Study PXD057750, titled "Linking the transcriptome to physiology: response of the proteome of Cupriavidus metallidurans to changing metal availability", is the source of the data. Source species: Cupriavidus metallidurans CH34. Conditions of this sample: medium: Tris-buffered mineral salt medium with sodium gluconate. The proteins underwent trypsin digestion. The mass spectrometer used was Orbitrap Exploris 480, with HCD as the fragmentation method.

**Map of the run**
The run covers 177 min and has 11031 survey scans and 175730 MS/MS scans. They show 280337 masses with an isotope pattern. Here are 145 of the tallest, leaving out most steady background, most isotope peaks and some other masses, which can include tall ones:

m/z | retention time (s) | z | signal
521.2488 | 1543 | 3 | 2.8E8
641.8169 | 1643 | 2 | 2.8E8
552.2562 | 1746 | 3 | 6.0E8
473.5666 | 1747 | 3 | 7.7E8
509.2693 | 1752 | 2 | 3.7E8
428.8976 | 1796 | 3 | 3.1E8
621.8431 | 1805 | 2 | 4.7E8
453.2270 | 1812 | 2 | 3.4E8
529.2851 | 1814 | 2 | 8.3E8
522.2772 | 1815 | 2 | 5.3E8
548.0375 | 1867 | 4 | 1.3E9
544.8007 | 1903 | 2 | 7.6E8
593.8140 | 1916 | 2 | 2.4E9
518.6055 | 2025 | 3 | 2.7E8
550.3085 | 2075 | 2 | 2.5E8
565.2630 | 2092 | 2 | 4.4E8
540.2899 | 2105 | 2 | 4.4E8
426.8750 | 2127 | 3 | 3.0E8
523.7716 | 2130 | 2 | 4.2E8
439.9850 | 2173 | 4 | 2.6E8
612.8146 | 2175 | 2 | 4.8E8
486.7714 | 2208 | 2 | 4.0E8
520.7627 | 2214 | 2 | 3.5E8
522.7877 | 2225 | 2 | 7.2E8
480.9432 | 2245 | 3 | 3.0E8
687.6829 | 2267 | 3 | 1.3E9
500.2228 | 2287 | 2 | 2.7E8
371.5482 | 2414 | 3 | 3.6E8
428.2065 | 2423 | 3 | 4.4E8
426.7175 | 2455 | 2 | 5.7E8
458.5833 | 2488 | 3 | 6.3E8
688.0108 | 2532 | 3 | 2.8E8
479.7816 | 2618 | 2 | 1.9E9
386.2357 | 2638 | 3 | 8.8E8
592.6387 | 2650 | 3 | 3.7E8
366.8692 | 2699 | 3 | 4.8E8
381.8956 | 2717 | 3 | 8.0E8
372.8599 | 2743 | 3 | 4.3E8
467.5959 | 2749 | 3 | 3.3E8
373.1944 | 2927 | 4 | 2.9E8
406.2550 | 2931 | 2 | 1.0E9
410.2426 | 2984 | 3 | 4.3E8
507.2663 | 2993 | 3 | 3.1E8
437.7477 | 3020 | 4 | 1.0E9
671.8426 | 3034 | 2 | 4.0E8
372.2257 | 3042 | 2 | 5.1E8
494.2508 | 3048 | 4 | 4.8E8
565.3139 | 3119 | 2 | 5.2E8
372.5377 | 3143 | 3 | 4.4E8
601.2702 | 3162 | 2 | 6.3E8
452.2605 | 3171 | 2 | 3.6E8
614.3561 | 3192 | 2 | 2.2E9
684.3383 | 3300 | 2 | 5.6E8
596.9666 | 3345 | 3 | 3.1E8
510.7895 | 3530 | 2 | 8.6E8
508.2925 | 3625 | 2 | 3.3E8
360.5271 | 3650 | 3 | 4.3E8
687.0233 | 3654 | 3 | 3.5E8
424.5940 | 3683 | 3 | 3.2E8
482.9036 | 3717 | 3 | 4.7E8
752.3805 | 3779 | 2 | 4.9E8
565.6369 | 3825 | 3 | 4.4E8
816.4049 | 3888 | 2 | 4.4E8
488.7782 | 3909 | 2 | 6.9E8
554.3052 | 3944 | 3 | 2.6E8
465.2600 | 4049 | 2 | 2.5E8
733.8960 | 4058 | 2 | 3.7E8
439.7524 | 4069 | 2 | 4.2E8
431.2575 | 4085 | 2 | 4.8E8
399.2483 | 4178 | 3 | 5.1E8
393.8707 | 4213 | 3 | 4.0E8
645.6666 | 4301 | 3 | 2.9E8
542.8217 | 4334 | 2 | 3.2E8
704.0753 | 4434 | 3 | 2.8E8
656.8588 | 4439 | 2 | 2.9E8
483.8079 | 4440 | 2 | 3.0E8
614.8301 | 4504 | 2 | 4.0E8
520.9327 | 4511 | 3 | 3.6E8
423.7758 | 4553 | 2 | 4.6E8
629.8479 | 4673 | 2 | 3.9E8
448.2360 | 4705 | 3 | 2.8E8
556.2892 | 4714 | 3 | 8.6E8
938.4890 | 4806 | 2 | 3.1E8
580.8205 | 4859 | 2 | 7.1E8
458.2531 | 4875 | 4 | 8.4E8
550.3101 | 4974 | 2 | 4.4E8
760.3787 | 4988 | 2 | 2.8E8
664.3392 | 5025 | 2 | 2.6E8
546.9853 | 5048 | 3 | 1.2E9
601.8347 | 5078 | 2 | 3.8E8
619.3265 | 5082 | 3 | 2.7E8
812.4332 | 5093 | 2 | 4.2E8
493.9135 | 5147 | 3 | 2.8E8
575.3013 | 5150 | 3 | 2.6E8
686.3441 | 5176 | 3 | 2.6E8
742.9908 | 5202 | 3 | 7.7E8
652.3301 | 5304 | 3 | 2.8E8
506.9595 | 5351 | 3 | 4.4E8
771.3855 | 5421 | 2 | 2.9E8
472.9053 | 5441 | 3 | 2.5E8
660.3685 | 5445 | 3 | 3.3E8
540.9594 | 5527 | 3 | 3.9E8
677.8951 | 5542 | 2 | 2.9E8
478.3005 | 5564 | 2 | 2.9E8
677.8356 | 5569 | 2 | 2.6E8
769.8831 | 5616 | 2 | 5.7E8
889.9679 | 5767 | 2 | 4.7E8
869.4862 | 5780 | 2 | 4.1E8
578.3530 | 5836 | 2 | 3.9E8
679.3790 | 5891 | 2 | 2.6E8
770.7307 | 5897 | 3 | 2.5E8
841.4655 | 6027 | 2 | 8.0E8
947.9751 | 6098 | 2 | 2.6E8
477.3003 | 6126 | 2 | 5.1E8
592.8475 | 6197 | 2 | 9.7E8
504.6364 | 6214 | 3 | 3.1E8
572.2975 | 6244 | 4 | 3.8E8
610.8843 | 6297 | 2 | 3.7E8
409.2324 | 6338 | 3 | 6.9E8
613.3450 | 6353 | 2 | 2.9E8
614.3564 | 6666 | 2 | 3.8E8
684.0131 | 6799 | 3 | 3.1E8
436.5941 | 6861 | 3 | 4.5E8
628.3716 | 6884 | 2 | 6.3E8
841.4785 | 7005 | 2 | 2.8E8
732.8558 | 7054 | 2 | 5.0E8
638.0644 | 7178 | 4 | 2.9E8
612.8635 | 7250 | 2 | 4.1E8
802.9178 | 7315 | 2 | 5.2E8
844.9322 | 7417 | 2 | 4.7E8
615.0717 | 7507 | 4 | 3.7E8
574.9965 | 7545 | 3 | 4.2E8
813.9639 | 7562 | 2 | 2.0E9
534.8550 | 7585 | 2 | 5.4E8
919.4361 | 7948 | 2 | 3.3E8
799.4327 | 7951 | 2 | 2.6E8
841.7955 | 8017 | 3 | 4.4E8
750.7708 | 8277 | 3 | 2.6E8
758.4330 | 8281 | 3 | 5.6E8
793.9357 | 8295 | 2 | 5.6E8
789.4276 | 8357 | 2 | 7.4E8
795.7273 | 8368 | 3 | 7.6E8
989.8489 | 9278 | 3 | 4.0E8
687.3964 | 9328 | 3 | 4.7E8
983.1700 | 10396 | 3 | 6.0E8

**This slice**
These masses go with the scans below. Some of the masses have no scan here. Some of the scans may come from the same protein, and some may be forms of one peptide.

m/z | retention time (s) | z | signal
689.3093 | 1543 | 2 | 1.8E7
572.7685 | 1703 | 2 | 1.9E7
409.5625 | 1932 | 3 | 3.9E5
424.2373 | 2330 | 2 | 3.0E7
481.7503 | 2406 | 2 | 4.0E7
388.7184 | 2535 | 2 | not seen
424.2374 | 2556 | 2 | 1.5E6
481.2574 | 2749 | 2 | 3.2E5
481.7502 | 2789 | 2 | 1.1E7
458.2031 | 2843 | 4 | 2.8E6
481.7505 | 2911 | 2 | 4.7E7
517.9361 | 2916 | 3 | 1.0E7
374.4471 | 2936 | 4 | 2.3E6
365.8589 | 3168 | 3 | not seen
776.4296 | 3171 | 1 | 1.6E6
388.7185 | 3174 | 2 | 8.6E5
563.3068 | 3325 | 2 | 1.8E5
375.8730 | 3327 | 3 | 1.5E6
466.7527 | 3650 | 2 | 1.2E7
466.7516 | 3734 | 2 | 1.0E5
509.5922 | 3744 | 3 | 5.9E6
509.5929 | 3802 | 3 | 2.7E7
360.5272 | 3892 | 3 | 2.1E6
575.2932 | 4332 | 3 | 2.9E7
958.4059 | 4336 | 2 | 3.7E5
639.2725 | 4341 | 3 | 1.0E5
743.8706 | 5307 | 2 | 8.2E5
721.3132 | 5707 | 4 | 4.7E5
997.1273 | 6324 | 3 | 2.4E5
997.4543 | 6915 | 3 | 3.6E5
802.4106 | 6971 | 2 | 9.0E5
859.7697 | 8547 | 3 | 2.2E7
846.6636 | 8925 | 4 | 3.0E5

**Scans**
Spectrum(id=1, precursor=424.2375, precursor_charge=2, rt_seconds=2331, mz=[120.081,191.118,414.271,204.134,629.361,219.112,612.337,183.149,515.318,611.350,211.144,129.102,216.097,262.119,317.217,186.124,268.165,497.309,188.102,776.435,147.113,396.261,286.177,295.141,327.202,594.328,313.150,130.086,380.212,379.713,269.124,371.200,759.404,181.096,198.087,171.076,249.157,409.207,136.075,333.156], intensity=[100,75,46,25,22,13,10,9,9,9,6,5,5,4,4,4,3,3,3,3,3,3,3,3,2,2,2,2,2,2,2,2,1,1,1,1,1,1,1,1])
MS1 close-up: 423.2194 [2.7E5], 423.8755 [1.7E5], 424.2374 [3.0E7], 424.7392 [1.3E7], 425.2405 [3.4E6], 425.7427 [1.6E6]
Labelled peaks: imm. F 120.081 | y1-18 129.102 | y1-17 130.086 | y1 147.113 | internal PI-28 183.149 | y2-18 186.124 | internal NT-28 188.102 | a2 191.118 | internal NT-18 198.087 | y2 204.134 | internal PI 211.144 | internal NT 216.097 | b2 219.112 | y5-18(2+) 249.157 | internal FN 262.119 | internal PIG 268.165 | internal NTP-18 295.141 | internal NTP 313.150 | y3 317.217 | b3 333.156 | y7-18(2+) 379.713 | y4-18 396.261 | y4 414.271 | y5-18 497.309 | y5 515.318 | y6-18 611.350 | y6-17 612.337 | y6 629.361 | y7-17 759.404 | y7 776.435
Top candidate: AFNTPIGK 0.99

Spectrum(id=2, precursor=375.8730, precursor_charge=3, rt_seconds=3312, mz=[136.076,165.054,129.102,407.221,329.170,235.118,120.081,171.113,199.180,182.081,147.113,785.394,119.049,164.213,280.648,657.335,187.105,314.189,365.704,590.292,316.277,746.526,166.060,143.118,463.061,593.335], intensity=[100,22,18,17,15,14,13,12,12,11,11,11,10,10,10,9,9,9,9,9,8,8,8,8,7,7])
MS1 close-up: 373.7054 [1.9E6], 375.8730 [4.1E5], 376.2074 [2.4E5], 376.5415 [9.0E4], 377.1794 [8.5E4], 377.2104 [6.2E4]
Labelled peaks: imm. F 120.081 | y1-18 129.102 | y1 147.113 | y4(2+) 280.648 | y5(2+) 329.170 | y5 657.335 | y7 785.394
Top candidate: GGLLGAPHFEK 0.90

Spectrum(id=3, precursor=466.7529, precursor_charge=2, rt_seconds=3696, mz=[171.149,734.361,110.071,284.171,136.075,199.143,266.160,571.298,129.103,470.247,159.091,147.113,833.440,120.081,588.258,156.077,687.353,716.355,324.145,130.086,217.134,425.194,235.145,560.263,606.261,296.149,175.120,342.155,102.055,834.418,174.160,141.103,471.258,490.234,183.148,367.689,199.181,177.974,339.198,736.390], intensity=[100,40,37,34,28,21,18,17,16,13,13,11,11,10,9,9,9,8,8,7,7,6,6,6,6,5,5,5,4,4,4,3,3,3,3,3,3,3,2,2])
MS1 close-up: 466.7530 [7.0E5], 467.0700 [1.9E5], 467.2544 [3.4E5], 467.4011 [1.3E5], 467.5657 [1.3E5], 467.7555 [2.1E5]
Labelled peaks: imm. H 110.071 | y1-18 129.103 | y1-17 130.086 | imm. Y 136.075 | y1 147.113 | imm. W 159.091 | a2 171.149 | b2 199.143 | y2-18 266.160 | y2 284.171 | internal WH-28 296.149 | internal WH 324.145 | y5(2+) 367.689 | internal TWH 425.194 | y3 470.247 | y4 571.298 | internal YTWH 588.258 | y5-18 716.355 | y5 734.361 | y6 833.440
Top candidate: VVYTWHK 0.99

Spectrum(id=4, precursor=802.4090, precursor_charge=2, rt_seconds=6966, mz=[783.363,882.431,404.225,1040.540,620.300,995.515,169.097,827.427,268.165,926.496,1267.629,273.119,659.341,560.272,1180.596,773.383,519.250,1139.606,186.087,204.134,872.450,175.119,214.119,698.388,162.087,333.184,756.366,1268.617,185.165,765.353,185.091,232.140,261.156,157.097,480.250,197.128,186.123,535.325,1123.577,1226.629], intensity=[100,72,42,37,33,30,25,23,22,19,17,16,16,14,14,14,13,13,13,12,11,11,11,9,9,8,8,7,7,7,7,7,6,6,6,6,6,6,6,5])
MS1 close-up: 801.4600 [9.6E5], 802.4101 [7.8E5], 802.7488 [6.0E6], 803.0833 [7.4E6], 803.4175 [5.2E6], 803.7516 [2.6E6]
Labelled peaks: a2 157.097 | b2 185.091 | y2-18 186.123 | y2 204.134 | y4 480.250
Top candidate: SPLQNWN(deam)GLLFEGK 0.20; alternatively SPLQN(deam)WNGLLFEGK 0.10

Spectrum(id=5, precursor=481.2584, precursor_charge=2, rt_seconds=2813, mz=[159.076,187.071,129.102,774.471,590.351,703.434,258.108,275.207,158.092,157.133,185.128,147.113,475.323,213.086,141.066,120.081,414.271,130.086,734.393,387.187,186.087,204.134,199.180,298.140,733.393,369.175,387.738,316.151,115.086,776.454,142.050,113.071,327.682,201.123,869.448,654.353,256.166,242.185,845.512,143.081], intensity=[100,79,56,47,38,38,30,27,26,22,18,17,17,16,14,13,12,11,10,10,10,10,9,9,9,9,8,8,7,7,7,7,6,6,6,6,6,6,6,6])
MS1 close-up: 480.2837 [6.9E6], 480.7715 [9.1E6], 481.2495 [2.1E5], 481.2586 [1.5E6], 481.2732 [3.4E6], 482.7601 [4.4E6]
Relative to scan 1, this peptide measures about 114.04 Da heavier. The peaks in common include scan 1's y1, y2 and y4.
Labelled peaks: imm. F 120.081 | y1-18 129.102 | y1-17 130.086 | y1 147.113 | a2 158.092 | b2 186.087 | y2 204.134 | y4 414.271
Top candidate: NAFNTPIGK 0.90

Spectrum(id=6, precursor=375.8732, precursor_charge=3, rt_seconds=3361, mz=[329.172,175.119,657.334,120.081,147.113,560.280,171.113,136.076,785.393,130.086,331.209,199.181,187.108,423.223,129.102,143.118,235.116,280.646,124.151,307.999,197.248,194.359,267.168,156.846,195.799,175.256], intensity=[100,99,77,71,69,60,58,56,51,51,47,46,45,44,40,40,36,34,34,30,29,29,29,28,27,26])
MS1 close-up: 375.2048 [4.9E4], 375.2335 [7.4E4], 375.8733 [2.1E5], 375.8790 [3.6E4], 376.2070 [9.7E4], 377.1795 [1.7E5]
The same precursor as scan 2. The peaks in common include that scan's y1, y4(2+), y5, y5(2+) and y7.
Labelled peaks: imm. F 120.081 | y1-18 129.102 | y1-17 130.086 | internal GL-28 143.118 | y1 147.113 | internal GL 171.113 | internal PH 235.116 | y4(2+) 280.646 | y5(2+) 329.172 | y3 423.223 | y4 560.280 | y5 657.334 | y7 785.393
Top candidate: GGLLGAPHFEK 0.99

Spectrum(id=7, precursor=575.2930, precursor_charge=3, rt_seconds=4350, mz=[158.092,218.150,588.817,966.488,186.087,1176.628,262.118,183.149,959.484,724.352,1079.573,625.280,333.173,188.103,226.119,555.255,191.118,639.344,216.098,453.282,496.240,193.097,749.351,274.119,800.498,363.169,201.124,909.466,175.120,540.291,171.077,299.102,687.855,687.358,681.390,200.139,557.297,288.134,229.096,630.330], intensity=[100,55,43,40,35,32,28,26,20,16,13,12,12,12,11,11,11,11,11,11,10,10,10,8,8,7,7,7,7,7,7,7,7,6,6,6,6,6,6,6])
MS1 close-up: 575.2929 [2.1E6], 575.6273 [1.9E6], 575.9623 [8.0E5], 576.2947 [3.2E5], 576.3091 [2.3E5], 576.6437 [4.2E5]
Relative to scan 5, the neutral mass is about 762.35 Da heavier. Shared peaks include that scan's b2. Moved by the same mass: that scan's y1 to 909.466 (y7 here), y2 to 966.488 (y8 here), y4 to 1176.628 (y10 here).
Labelled peaks: a2 158.092 | b2 186.087 | internal NT-28 188.103 | y2-18 200.139 | y2-17 201.124 | internal NT 216.098 | y2 218.150 | internal FN 262.118 | y3 333.173 | internal FNT 363.169 | internal PIGK(cam) 453.282 | y4 496.240 | y9(2+) 540.291 | y10(2+) 588.817 | y5 625.280 | y11-18(2+) 630.330 | y11(2+) 639.344 | internal PIGK(cam)VE 681.390 | y12-17(2+) 687.855 | y6 724.352 | y7 909.466 | y8 966.488 | y9 1079.573 | y10 1176.628
Top candidate: NAFNTPIGK(cam)VEYDAK 0.90

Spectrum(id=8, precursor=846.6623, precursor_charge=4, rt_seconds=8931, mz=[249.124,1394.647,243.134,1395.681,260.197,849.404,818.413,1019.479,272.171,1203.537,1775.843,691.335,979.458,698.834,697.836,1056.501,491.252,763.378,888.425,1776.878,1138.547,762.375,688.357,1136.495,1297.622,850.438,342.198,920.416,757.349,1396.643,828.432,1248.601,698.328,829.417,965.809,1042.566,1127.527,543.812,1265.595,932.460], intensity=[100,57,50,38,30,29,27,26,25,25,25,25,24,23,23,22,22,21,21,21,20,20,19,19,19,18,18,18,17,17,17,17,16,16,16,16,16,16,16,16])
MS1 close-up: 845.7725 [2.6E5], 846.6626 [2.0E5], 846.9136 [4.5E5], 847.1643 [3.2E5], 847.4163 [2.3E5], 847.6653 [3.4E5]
Labelled peaks: b2 249.124 | y2 260.197 | b4 491.252 | y13(2+) 697.836 | y16(2+) 888.425 | y12 1297.622 | y16 1775.843
Top candidate: TFIEVYLEDYHVVPFHPGLGSFVSC(cam)DDLK 0.60

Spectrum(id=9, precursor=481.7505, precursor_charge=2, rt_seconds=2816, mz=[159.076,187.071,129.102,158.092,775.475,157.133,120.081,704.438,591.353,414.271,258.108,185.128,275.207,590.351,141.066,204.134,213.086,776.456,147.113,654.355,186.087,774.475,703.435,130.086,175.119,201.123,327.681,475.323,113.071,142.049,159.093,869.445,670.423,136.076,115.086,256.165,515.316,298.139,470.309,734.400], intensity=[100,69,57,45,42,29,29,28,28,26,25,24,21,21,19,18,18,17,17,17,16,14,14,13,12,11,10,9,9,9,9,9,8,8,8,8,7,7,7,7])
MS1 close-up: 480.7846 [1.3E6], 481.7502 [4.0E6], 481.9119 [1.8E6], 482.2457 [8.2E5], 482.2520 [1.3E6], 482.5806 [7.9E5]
Relative to scan 5, the neutral mass is about 0.98 Da heavier. Shared peaks include scan 5's y1, y2 and y4. Shifted by that mass: that scan's b2 to 187.071.
Labelled peaks: imm. F 120.081 | y1-18 129.102 | y1-17 130.086 | y1 147.113 | a2 159.076 | b2 187.071 | y2 204.134 | y4 414.271 | y5 515.316
Top candidate: N(deam)AFNTPIGK 0.75; alternatively NAFN(deam)TPIGK 0.10

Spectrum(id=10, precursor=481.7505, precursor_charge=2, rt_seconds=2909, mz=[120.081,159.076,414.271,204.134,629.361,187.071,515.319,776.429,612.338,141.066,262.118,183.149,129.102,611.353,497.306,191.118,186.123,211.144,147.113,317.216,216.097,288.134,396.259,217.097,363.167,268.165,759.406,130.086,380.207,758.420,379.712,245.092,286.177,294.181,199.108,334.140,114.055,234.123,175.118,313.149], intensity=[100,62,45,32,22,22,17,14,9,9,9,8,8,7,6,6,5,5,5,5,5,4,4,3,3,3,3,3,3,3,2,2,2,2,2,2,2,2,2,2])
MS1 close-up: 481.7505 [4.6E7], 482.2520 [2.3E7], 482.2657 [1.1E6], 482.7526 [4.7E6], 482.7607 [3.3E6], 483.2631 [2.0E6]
Relative to scan 5, this peptide measures about 0.98 Da heavier. The peaks in common include scan 5's y1, y2 and y4. Shifted by that mass: that scan's b2 to 187.071.
Labelled peaks: imm. F 120.081 | y1-18 129.102 | y1-17 130.086 | y1 147.113 | a2 159.076 | internal PI-28 183.149 | y2-18 186.123 | b2 187.071 | internal TP 199.108 | y2 204.134 | internal PI 211.144 | internal NT 216.097 | internal FN-28 234.123 | internal FN 262.118 | internal PIG 268.165 | internal NTP 313.149 | y3 317.216 | b3 334.140 | internal FNT 363.167 | y7-18(2+) 379.712 | y7-17(2+) 380.207 | y4-18 396.259 | y4 414.271 | y5-18 497.306 | y5 515.319 | y6-18 611.353 | y6-17 612.338 | y6 629.361 | y7-18 758.420 | y7-17 759.406 | y7 776.429
Top candidate: N(deam)AFNTPIGK 0.98

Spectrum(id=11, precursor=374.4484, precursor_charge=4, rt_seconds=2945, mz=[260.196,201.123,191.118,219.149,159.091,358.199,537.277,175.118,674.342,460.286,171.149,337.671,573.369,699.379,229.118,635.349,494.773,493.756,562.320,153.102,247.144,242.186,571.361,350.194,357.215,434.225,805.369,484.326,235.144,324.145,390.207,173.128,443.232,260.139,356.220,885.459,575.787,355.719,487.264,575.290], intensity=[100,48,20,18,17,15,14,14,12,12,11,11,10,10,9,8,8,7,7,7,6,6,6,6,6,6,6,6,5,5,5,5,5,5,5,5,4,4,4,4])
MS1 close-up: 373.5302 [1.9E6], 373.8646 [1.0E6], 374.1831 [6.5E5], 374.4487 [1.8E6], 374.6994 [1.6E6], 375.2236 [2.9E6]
Labelled peaks: imm. W 159.091 | a2 219.149 | b2 247.144 | y6(2+) 350.194 | y4 434.225 | y7(2+) 443.232 | y8(2+) 493.756 | y5 562.320 | y9(2+) 575.290 | y9(2+) isotope 575.787 | y6 699.379 | y7 885.459
Top candidate: FVVYTWHKDATK 0.99

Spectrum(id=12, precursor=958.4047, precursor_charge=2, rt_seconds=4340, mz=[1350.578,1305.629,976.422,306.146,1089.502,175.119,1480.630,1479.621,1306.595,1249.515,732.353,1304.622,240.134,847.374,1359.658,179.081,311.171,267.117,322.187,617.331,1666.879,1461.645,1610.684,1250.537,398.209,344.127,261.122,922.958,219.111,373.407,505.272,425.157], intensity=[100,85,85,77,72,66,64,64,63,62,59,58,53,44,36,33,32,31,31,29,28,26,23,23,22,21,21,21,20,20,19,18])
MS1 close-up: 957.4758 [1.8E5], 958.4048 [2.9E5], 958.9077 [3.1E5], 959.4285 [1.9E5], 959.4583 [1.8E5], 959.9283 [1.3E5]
Labelled peaks: y1 175.119 | b3 306.146 | y5 617.331 | y6 732.353 | y7 847.374 | y8 976.422 | y9 1089.502 | y10 1249.515 | y11 1350.578 | y12 1479.621 | y12 isotope 1480.630 | y13 1610.684
Top candidate: AAYMETC(cam)IEDDEIAER 0.99

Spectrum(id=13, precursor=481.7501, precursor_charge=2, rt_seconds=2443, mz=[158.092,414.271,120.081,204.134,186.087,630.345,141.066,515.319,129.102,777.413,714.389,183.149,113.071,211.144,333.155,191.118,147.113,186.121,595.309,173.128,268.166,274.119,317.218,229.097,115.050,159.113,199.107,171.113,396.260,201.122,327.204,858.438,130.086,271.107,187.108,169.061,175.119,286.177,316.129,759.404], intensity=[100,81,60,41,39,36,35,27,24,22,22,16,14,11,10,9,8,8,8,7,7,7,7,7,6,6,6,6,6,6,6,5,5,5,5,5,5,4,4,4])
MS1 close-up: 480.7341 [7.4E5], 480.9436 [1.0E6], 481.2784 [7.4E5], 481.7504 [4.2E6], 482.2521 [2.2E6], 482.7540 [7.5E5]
Same precursor as scan 10, but 8 min earlier. A modification may sit on another residue here, which would move the fragments between the two sites. Shared peaks include that scan's y1, y2, y3, y4 and y5.
Labelled peaks: imm. F 120.081 | y1-18 129.102 | y1-17 130.086 | y1 147.113 | a2 158.092 | b2-17 169.061 | internal IG 171.113 | internal PI-28 183.149 | b2 186.087 | y2-17 187.108 | internal TP 199.107 | y2 204.134 | internal PI 211.144 | internal PIG 268.166 | b3-17 316.129 | y3 317.218 | b3 333.155 | y4-18 396.260 | y4 414.271 | y5 515.319 | y6 630.345 | y7-18 759.404 | y7 777.413
Top candidate: NAFN(deam)TPIGK 0.99

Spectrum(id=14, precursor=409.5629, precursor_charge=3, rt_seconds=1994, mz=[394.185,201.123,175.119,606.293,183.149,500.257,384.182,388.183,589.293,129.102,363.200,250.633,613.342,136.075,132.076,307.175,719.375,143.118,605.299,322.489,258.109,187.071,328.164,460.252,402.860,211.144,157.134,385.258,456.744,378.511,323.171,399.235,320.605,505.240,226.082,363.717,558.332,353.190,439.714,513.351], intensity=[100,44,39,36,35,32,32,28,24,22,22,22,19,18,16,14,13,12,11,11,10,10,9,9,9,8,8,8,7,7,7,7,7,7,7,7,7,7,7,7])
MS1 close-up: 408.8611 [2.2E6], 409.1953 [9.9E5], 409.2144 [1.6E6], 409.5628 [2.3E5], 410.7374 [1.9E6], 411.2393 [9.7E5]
Labelled peaks: no assignments
Top candidate: unknown

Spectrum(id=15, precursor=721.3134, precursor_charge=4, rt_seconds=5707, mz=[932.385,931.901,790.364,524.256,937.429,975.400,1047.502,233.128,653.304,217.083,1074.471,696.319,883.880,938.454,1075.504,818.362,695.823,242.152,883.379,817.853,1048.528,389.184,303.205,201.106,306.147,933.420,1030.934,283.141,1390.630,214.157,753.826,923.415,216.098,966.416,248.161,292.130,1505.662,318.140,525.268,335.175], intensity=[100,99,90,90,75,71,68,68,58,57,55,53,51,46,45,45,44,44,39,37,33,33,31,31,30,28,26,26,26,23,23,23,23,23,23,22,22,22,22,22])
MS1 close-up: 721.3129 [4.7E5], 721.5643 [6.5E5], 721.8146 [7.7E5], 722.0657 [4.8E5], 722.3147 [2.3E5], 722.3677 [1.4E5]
Labelled peaks: internal QS 216.098 | internal SE 217.083 | internal YQ 292.130 | internal PYQ 389.184 | y3 524.256 | y4 653.304 | y10(2+) 695.823 | y10(2+) isotope 696.319 | y5 790.364 | y12(2+) 817.853 | y12(2+) isotope 818.362 | y13(2+) 883.379 | y13(2+) isotope 883.880 | y14(2+) 931.901 | b9 933.420 | y6 937.429 | y15-18(2+) 966.416 | y15(2+) 975.400 | y16-17(2+) 1030.934 | y7 1074.471 | y10 1390.630 | y11 1505.662
Top candidate: GISETGPYQSPMEDGMQHFHEWYR 0.90

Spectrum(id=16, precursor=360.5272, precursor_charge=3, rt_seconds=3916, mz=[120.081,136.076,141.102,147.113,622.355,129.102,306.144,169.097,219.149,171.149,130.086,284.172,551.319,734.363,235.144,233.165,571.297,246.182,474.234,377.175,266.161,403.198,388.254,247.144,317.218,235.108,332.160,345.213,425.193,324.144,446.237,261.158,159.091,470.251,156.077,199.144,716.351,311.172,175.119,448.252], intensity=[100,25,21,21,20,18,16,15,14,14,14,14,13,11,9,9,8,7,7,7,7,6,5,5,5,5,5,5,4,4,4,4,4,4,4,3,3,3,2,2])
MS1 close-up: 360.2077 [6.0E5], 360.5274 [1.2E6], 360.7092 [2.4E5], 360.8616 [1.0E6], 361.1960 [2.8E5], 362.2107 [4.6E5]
Against scan 3, this peptide measures about 147.07 Da heavier. Recurring here: that scan's y1, y2, y3, y4 and y5.
Labelled peaks: imm. F 120.081 | y1-18 129.102 | y1-17 130.086 | imm. Y 136.076 | y1 147.113 | imm. W 159.091 | internal VV-28 171.149 | internal VV 199.144 | a2 219.149 | b2 247.144 | y2-18 266.161 | y2 284.172 | internal WH 324.144 | internal TWH 425.193 | y3 470.251 | y4 571.297 | y5-18 716.351 | y5 734.363
Top candidate: FVVYTWHK 0.99

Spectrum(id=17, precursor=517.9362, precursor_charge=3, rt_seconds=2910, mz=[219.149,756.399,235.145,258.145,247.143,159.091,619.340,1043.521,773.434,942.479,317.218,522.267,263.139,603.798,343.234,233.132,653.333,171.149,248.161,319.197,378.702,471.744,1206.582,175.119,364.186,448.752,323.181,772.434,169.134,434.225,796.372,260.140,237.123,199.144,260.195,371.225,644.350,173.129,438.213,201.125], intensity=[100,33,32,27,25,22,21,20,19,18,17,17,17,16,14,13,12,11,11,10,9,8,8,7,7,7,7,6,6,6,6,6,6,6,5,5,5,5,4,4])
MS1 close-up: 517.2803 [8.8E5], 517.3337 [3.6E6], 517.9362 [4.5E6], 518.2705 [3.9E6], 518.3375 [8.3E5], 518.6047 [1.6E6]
Relative to scan 11, the neutral mass is about 57.02 Da heavier. The peaks in common include that scan's b2 and y4. Moved by the same mass, divided by the ion's charge: scan 11's y5 to 619.340, y6 to 756.399, y6(2+) to 378.702, y7 to 942.479, y7(2+) to 471.744.
Labelled peaks: imm. W 159.091 | internal VV-28 171.149 | internal VV 199.144 | a2 219.149 | internal VY-28 235.145 | b2 247.143 | y2 248.161 | internal VY 263.139 | y3 319.197 | internal HK(cam) 323.181 | internal VYT 364.186 | y6(2+) 378.702 | y4 434.225 | y7(2+) 471.744 | y8(2+) 522.267 | y9(2+) 603.798 | y5 619.340 | y10(2+) 653.333 | y6 756.399 | y7 942.479 | y8 1043.521 | y9 1206.582
Top candidate: FVVYTWHK(cam)DATK 0.75

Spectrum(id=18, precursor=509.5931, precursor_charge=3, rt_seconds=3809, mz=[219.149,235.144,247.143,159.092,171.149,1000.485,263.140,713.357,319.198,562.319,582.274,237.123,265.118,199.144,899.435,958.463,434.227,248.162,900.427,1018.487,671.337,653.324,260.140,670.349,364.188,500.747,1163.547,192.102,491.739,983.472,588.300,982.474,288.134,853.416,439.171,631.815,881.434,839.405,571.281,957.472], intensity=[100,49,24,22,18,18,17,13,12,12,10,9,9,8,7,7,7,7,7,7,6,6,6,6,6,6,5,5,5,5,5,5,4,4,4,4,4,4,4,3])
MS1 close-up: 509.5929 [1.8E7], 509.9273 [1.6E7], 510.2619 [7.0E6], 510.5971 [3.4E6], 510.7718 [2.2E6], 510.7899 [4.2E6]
Compared with scan 11, this peptide measures about 31.99 Da heavier. Shared peaks include scan 11's b2, y4 and y5.
Labelled peaks: imm. W 159.092 | internal VV-28 171.149 | internal VV 199.144 | a2 219.149 | internal VY-28 235.144 | internal YT-28 237.123 | b2 247.143 | y2 248.162 | internal VY 263.140 | internal YT 265.118 | y3 319.198 | internal VYT 364.188 | y4 434.227 | y8-18(2+) 500.747 | y5 562.319 | y9-18(2+) 582.274 | y10-18(2+) 631.815 | y7-18 899.435 | y7-17 900.427 | y8-18 1000.485 | y8 1018.487 | y9-18 1163.547
Top candidate: FVVYTW(diox)HKDATK 0.75

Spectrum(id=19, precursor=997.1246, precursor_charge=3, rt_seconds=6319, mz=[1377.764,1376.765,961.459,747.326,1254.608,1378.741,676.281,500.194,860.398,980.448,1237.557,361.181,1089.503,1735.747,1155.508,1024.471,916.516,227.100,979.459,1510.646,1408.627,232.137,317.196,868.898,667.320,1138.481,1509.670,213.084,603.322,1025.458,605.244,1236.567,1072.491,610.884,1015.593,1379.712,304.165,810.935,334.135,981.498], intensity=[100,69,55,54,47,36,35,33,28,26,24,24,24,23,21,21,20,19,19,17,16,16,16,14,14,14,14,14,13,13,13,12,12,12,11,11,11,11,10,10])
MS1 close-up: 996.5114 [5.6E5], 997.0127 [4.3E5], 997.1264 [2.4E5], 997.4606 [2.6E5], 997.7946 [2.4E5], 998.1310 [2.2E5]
Labelled peaks: internal PE 227.100 | y2 232.137 | y3 361.181 | internal PETGD 500.194 | y5 605.244 | b13-18(2+) 667.320 | y6 676.281 | y7 747.326 | y8 860.398 | y9 961.459 | b10 1024.471 | y10-17 1072.491 | y10 1089.503 | b11-17 1138.481 | b11 1155.508 | y11 1236.567 | b12-17 1237.557 | y13 1408.627 | y14 1509.670 | y16 1735.747
Top candidate: NGPGYVGHELMVPETGDFQTLAAEDEGR 0.99

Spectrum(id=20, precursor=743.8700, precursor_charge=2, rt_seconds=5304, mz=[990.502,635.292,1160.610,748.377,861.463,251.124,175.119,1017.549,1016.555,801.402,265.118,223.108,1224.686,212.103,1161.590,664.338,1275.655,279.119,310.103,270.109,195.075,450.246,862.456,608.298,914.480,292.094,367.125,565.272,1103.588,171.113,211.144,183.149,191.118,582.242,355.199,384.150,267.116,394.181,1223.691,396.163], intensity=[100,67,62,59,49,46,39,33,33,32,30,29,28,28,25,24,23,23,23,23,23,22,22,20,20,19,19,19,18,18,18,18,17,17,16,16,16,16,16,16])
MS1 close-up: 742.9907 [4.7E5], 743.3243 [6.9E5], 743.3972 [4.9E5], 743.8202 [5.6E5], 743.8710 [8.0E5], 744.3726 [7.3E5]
Labelled peaks: internal GI 171.113 | y1 175.119 | b2-17 195.075 | b2 212.103 | internal PDG 270.109 | b3-17 310.103 | b4-17 367.125 | b4 384.150 | y5 635.292 | y6 748.377 | y7 861.463 | y8 990.502 | y9 1103.588 | y10 1160.610
Top candidate: NPDGIELLSNVC(cam)R 0.99

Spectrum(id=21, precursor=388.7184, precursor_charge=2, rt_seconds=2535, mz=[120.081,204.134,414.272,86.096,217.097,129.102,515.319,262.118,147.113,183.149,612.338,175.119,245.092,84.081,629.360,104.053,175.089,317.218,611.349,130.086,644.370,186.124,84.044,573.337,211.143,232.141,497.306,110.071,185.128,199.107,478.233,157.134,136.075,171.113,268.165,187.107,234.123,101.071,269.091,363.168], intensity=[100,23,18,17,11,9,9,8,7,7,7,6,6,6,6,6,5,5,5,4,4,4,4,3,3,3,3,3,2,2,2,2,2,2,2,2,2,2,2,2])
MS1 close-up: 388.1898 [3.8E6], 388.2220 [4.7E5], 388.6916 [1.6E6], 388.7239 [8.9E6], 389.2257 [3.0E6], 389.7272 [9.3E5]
Compared with scan 1, this peptide measures about 71.04 Da lighter. Shared peaks include scan 1's y1, y2, y3, y4, y5 and y6. Moved by the same mass: scan 1's b3 to 262.118 (b2 here).
Labelled peaks: imm. K-17 84.081 | imm. L/I 86.096 | imm. F 120.081 | y1-18 129.102 | y1-17 130.086 | y1 147.113 | internal IG 171.113 | internal PI-28 183.149 | y2-18 186.124 | y2-17 187.107 | internal TP 199.107 | y2 204.134 | internal PI 211.143 | a2 234.123 | b2-17 245.092 | b2 262.118 | internal PIG 268.165 | y3 317.218 | b3 363.168 | y4 414.272 | y5-18 497.306 | y5 515.319 | y6-18 611.349 | y6-17 612.338 | y6 629.360
Top candidate: FNTPIGK 0.99

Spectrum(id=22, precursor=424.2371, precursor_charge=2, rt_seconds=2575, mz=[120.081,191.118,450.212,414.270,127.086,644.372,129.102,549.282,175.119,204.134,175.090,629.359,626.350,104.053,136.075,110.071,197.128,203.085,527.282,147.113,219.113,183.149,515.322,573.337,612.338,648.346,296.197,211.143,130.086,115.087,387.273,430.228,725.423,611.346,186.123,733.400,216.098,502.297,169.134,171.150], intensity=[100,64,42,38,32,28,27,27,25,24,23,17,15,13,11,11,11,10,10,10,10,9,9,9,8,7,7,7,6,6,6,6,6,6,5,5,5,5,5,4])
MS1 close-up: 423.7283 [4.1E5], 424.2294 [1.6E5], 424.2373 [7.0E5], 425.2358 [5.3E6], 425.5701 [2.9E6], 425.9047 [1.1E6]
The same precursor as scan 1, but 4 min later. Recurring here: that scan's b2, y1, y2, y4, y5 and y6.
Labelled peaks: imm. F 120.081 | y1-18 129.102 | y1-17 130.086 | y1 147.113 | internal PI-28 183.149 | y2-18 186.123 | a2 191.118 | y2 204.134 | internal PI 211.143 | internal NT 216.098 | b2 219.113 | y4 414.270 | y5 515.322 | y6-18 611.346 | y6-17 612.338 | y6 629.359
Top candidate: AFNTPIGK 0.99

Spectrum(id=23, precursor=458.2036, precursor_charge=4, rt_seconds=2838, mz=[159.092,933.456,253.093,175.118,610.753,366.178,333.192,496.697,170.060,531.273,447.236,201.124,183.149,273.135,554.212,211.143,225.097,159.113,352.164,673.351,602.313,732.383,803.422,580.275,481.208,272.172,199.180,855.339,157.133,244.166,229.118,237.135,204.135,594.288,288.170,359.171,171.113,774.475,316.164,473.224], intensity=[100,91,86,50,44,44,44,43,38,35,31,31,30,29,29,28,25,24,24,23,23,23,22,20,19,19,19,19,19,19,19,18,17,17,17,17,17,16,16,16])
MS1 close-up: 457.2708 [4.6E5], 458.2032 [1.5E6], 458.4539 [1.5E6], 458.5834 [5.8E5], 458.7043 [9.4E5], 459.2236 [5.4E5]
Labelled peaks: imm. W 159.092 | a2 201.124 | b2 229.118 | y2-17 316.164 | y2 333.192 | internal DHV 352.164 | b3 366.178 | y3 447.236 | b8(2+) 473.224 | b5 594.288 | b10(2+) 610.753
Top candidate: LDHVEVHDC(cam)DYNWK 0.99

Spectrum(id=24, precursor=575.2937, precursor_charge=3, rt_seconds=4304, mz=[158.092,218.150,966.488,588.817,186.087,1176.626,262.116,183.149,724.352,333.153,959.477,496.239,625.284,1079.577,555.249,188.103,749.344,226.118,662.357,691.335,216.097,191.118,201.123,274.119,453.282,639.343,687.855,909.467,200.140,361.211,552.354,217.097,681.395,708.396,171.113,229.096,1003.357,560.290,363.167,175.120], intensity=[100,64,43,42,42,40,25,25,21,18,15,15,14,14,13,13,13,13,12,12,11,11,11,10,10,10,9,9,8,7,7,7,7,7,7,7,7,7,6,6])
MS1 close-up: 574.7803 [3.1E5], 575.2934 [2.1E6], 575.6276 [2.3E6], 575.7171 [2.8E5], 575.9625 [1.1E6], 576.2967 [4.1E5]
The same precursor as scan 7. The peaks in common include that scan's y5, y6, y7, y8, y9, y10, y10(2+) and y11(2+).
Labelled peaks: a2 158.092 | internal IG 171.113 | b2 186.087 | internal NT-28 188.103 | y2-18 200.140 | y2-17 201.123 | internal NT 216.097 | y2 218.150 | b3 333.153 | internal FNT 363.167 | internal PIGK(cam) 453.282 | y4 496.239 | internal PIGK(cam)V 552.354 | y10(2+) 588.817 | y5 625.284 | y11(2+) 639.343 | internal PIGK(cam)VE 681.395 | y12-17(2+) 687.855 | y6 724.352 | y7 909.467 | y8 966.488 | y9 1079.577 | y10 1176.626
Top candidate: NAFNTPIGK(cam)VEYDAK 0.90

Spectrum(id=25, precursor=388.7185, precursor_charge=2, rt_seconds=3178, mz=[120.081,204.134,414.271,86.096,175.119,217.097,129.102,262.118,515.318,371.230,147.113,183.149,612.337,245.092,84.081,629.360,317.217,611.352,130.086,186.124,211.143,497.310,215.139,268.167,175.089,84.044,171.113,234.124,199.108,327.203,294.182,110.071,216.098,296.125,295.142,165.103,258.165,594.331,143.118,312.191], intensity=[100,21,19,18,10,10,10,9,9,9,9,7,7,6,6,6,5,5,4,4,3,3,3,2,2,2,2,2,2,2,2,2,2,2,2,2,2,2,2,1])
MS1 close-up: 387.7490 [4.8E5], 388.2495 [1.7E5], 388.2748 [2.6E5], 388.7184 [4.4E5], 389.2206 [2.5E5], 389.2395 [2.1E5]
Same precursor as scan 21, but 11 min later. Shared peaks include that scan's b2, y1, y2, y3, y4, y5 and y6.
Labelled peaks: imm. K-17 84.081 | imm. L/I 86.096 | imm. F 120.081 | y1-18 129.102 | y1-17 130.086 | internal IG-28 143.118 | y1 147.113 | internal IG 171.113 | internal PI-28 183.149 | y2-18 186.124 | internal TP 199.108 | y2 204.134 | internal PI 211.143 | internal NT 216.098 | a2 234.124 | b2-17 245.092 | y5(2+) 258.165 | b2 262.118 | internal PIG 268.167 | internal TPI-18 294.182 | internal TPI 312.191 | y3 317.217 | y4 414.271 | y5-18 497.310 | y5 515.318 | y6-18 611.352 | y6-17 612.337 | y6 629.360
Top candidate: FNTPIGK 0.99

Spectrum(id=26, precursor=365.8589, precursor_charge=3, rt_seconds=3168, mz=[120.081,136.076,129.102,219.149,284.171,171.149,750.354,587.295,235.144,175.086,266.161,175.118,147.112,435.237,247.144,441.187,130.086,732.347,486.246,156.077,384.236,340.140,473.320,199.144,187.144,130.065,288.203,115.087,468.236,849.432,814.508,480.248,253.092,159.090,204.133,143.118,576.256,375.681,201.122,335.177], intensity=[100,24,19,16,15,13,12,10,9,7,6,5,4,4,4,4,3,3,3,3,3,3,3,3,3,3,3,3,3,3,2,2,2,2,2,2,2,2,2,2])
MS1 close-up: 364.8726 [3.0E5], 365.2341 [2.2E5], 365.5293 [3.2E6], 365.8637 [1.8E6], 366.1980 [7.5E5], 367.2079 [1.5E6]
Compared with scan 16, the neutral mass is about 16.00 Da heavier. The peaks in common include scan 16's b2, y1 and y2. Shifted by that mass: that scan's y3 to 486.246, y4 to 587.295, y5 to 750.354.
Labelled peaks: imm. F 120.081 | y1-18 129.102 | y1-17 130.086 | imm. Y 136.076 | y1 147.112 | imm. W 159.090 | internal VV-28 171.149 | internal VV 199.144 | a2 219.149 | b2 247.144 | y2-18 266.161 | y2 284.171 | internal W(ox)H 340.140 | y5(2+) 375.681 | internal TW(ox)H 441.187 | y3-18 468.236 | y3 486.246 | y4 587.295 | y5-18 732.347 | y5 750.354 | y6 849.432
Top candidate: FVVYTW(ox)HK 0.75

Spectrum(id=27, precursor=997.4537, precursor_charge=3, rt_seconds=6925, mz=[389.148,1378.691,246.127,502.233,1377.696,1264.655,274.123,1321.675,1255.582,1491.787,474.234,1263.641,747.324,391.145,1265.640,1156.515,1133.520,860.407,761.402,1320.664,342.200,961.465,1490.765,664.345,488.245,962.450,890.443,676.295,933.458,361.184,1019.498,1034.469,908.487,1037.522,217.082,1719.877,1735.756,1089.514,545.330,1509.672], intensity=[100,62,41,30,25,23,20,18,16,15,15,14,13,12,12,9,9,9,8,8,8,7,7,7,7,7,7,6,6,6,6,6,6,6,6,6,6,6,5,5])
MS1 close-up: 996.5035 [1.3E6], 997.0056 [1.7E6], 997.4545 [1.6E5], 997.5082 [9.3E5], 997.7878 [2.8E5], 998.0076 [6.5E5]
Relative to scan 19, the neutral mass is about 0.99 Da heavier. Shared peaks include scan 19's y3, y6, y7, y8, y9, y10, y14 and y16. Moved by the same mass: scan 19's b11 to 1156.515.
Labelled peaks: y3 361.184 | y6 676.295 | y7 747.324 | y8 860.407 | y9 961.465 | y10 1089.514 | b11 1156.515 | b12 1255.582 | y14 1509.672 | y16 1735.756
Top candidate: N(deam)GPGYVGHELMVPETGDFQTLAAEDEGR 0.75

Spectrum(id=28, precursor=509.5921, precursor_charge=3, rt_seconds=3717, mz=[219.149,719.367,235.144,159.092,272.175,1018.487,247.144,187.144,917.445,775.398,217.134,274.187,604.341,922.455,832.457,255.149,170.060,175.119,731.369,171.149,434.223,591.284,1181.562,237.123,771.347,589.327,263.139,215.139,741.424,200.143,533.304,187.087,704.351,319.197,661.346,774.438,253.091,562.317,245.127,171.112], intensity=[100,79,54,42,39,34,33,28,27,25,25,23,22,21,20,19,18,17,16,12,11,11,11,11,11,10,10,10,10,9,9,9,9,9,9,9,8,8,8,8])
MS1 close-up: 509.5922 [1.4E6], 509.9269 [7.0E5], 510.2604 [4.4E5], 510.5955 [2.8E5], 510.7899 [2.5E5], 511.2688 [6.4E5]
Labelled peaks: imm. W 159.092 | a2 219.149 | b2 247.144 | y3 319.197 | y4 434.223 | y5 562.317 | y9(2+) 591.284 | y7 917.445 | y8 1018.487 | y9 1181.562
Top candidate: FVVYTW(diox)HKDATK 0.35

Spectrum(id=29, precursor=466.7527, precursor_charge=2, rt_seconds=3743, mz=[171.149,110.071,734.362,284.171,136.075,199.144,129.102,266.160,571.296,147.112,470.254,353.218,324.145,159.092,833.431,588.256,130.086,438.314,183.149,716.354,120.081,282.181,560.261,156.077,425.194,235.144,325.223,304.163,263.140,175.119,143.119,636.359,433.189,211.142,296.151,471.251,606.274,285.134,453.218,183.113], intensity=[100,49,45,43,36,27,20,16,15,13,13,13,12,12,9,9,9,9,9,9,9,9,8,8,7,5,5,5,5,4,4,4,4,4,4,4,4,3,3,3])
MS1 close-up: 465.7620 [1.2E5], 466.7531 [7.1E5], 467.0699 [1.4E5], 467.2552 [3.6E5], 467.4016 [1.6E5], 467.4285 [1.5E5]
Same precursor as scan 3. The peaks in common include scan 3's b2, y1, y2, y3, y4, y5 and y6.
Labelled peaks: imm. H 110.071 | y1-18 129.102 | y1-17 130.086 | imm. Y 136.075 | y1 147.112 | imm. W 159.092 | a2 171.149 | b2 199.144 | internal VY-28 235.144 | internal VY 263.140 | y2-18 266.160 | y2 284.171 | internal WH-28 296.151 | internal WH 324.145 | internal TWH 425.194 | y3 470.254 | y4 571.296 | internal YTWH 588.256 | y5-18 716.354 | y5 734.362 | y6 833.431
Top candidate: VVYTWHK 0.99

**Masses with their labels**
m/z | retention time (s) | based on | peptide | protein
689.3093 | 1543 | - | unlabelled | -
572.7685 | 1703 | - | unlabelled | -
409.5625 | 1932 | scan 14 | unlabelled | -
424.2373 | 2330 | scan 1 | AFNTPIGK | livK1
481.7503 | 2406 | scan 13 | NAFN(deam)TPIGK | livK1
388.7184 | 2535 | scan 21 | FNTPIGK | livK1
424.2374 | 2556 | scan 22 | AFNTPIGK | livK1
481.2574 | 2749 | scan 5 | NAFNTPIGK | livK1
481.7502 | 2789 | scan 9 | N(deam)AFNTPIGK (site uncertain) | livK1
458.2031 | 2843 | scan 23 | LDHVEVHDC(cam)DYNWK | 2Fe-2S (Rieske)cluster-containing dioxygenase large terminal subunit (Q1LK31)
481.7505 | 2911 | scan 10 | N(deam)AFNTPIGK | livK1
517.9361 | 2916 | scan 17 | FVVYTWHK(cam)DATK (uncertain) | livK1, if the peptide is right
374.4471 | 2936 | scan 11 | FVVYTWHKDATK | livK1
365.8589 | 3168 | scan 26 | FVVYTW(ox)HK (uncertain) | livK1, if the peptide is right
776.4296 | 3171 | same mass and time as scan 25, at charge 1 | FNTPIGK | livK1
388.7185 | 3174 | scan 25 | FNTPIGK | livK1
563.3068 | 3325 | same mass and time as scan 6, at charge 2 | GGLLGAPHFEK | 2Fe-2S (Rieske)cluster-containing dioxygenase large terminal subunit (Q1LK31)
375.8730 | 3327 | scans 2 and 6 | GGLLGAPHFEK | 2Fe-2S (Rieske)cluster-containing dioxygenase large terminal subunit (Q1LK31)
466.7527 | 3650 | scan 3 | VVYTWHK | livK1
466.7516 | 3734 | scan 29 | VVYTWHK | livK1
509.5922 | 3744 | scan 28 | FVVYTW(diox)HKDATK (only a guess) | livK1, if the peptide is right
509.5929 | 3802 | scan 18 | FVVYTW(diox)HKDATK (uncertain) | livK1, if the peptide is right
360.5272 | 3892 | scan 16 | FVVYTWHK | livK1
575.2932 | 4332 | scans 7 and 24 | NAFNTPIGK(cam)VEYDAK | livK1
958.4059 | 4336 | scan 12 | AAYMETC(cam)IEDDEIAER | 2Fe-2S (Rieske)cluster-containing dioxygenase large terminal subunit (Q1LK31)
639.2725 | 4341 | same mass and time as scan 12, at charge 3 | AAYMETC(cam)IEDDEIAER | 2Fe-2S (Rieske)cluster-containing dioxygenase large terminal subunit (Q1LK31)
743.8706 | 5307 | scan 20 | NPDGIELLSNVC(cam)R | 2Fe-2S (Rieske)cluster-containing dioxygenase large terminal subunit (Q1LK31)
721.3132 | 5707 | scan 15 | GISETGPYQSPMEDGMQHFHEWYR | 2Fe-2S (Rieske)cluster-containing dioxygenase large terminal subunit (Q1LK31)
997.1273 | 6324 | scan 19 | NGPGYVGHELMVPETGDFQTLAAEDEGR | 2Fe-2S (Rieske)cluster-containing dioxygenase large terminal subunit (Q1LK31)
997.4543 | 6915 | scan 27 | N(deam)GPGYVGHELMVPETGDFQTLAAEDEGR (uncertain) | 2Fe-2S (Rieske)cluster-containing dioxygenase large terminal subunit (Q1LK31), if the peptide is right
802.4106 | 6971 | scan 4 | SPLQNWN(deam)GLLFEGK (only a guess) | 2Fe-2S (Rieske)cluster-containing dioxygenase large terminal subunit (Q1LK31), if the peptide is right
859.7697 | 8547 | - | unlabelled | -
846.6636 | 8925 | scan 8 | TFIEVYLEDYHVVPFHPGLGSFVSC(cam)DDLK (uncertain) | 2Fe-2S (Rieske)cluster-containing dioxygenase large terminal subunit (Q1LK31), if the peptide is right

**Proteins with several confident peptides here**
- Scans 1, 3, 5, 7, 9, 10, 11, 13, 16, 21, 22, 24, 25 and 29: 7 peptides of Leucine/isoleucine/valine transporter subunit, periplasmic-binding component of ABC superfamily (livK1, Q1LKG9). These scans cover residues 338-352 and 360-371 of its 375 residues. Scans 17, 18, 26 and 28 may belong here too.
- Scans 2, 6, 12, 15, 19, 20 and 23: 6 peptides of 2Fe-2S (Rieske)cluster-containing dioxygenase large terminal subunit (Rmet_2618, Q1LK31). These scans cover residues 38-65, 70-82, 111-121, 166-179, 310-325 and 337-360 of its 367 residues. Scans 4, 8 and 27 may belong here too.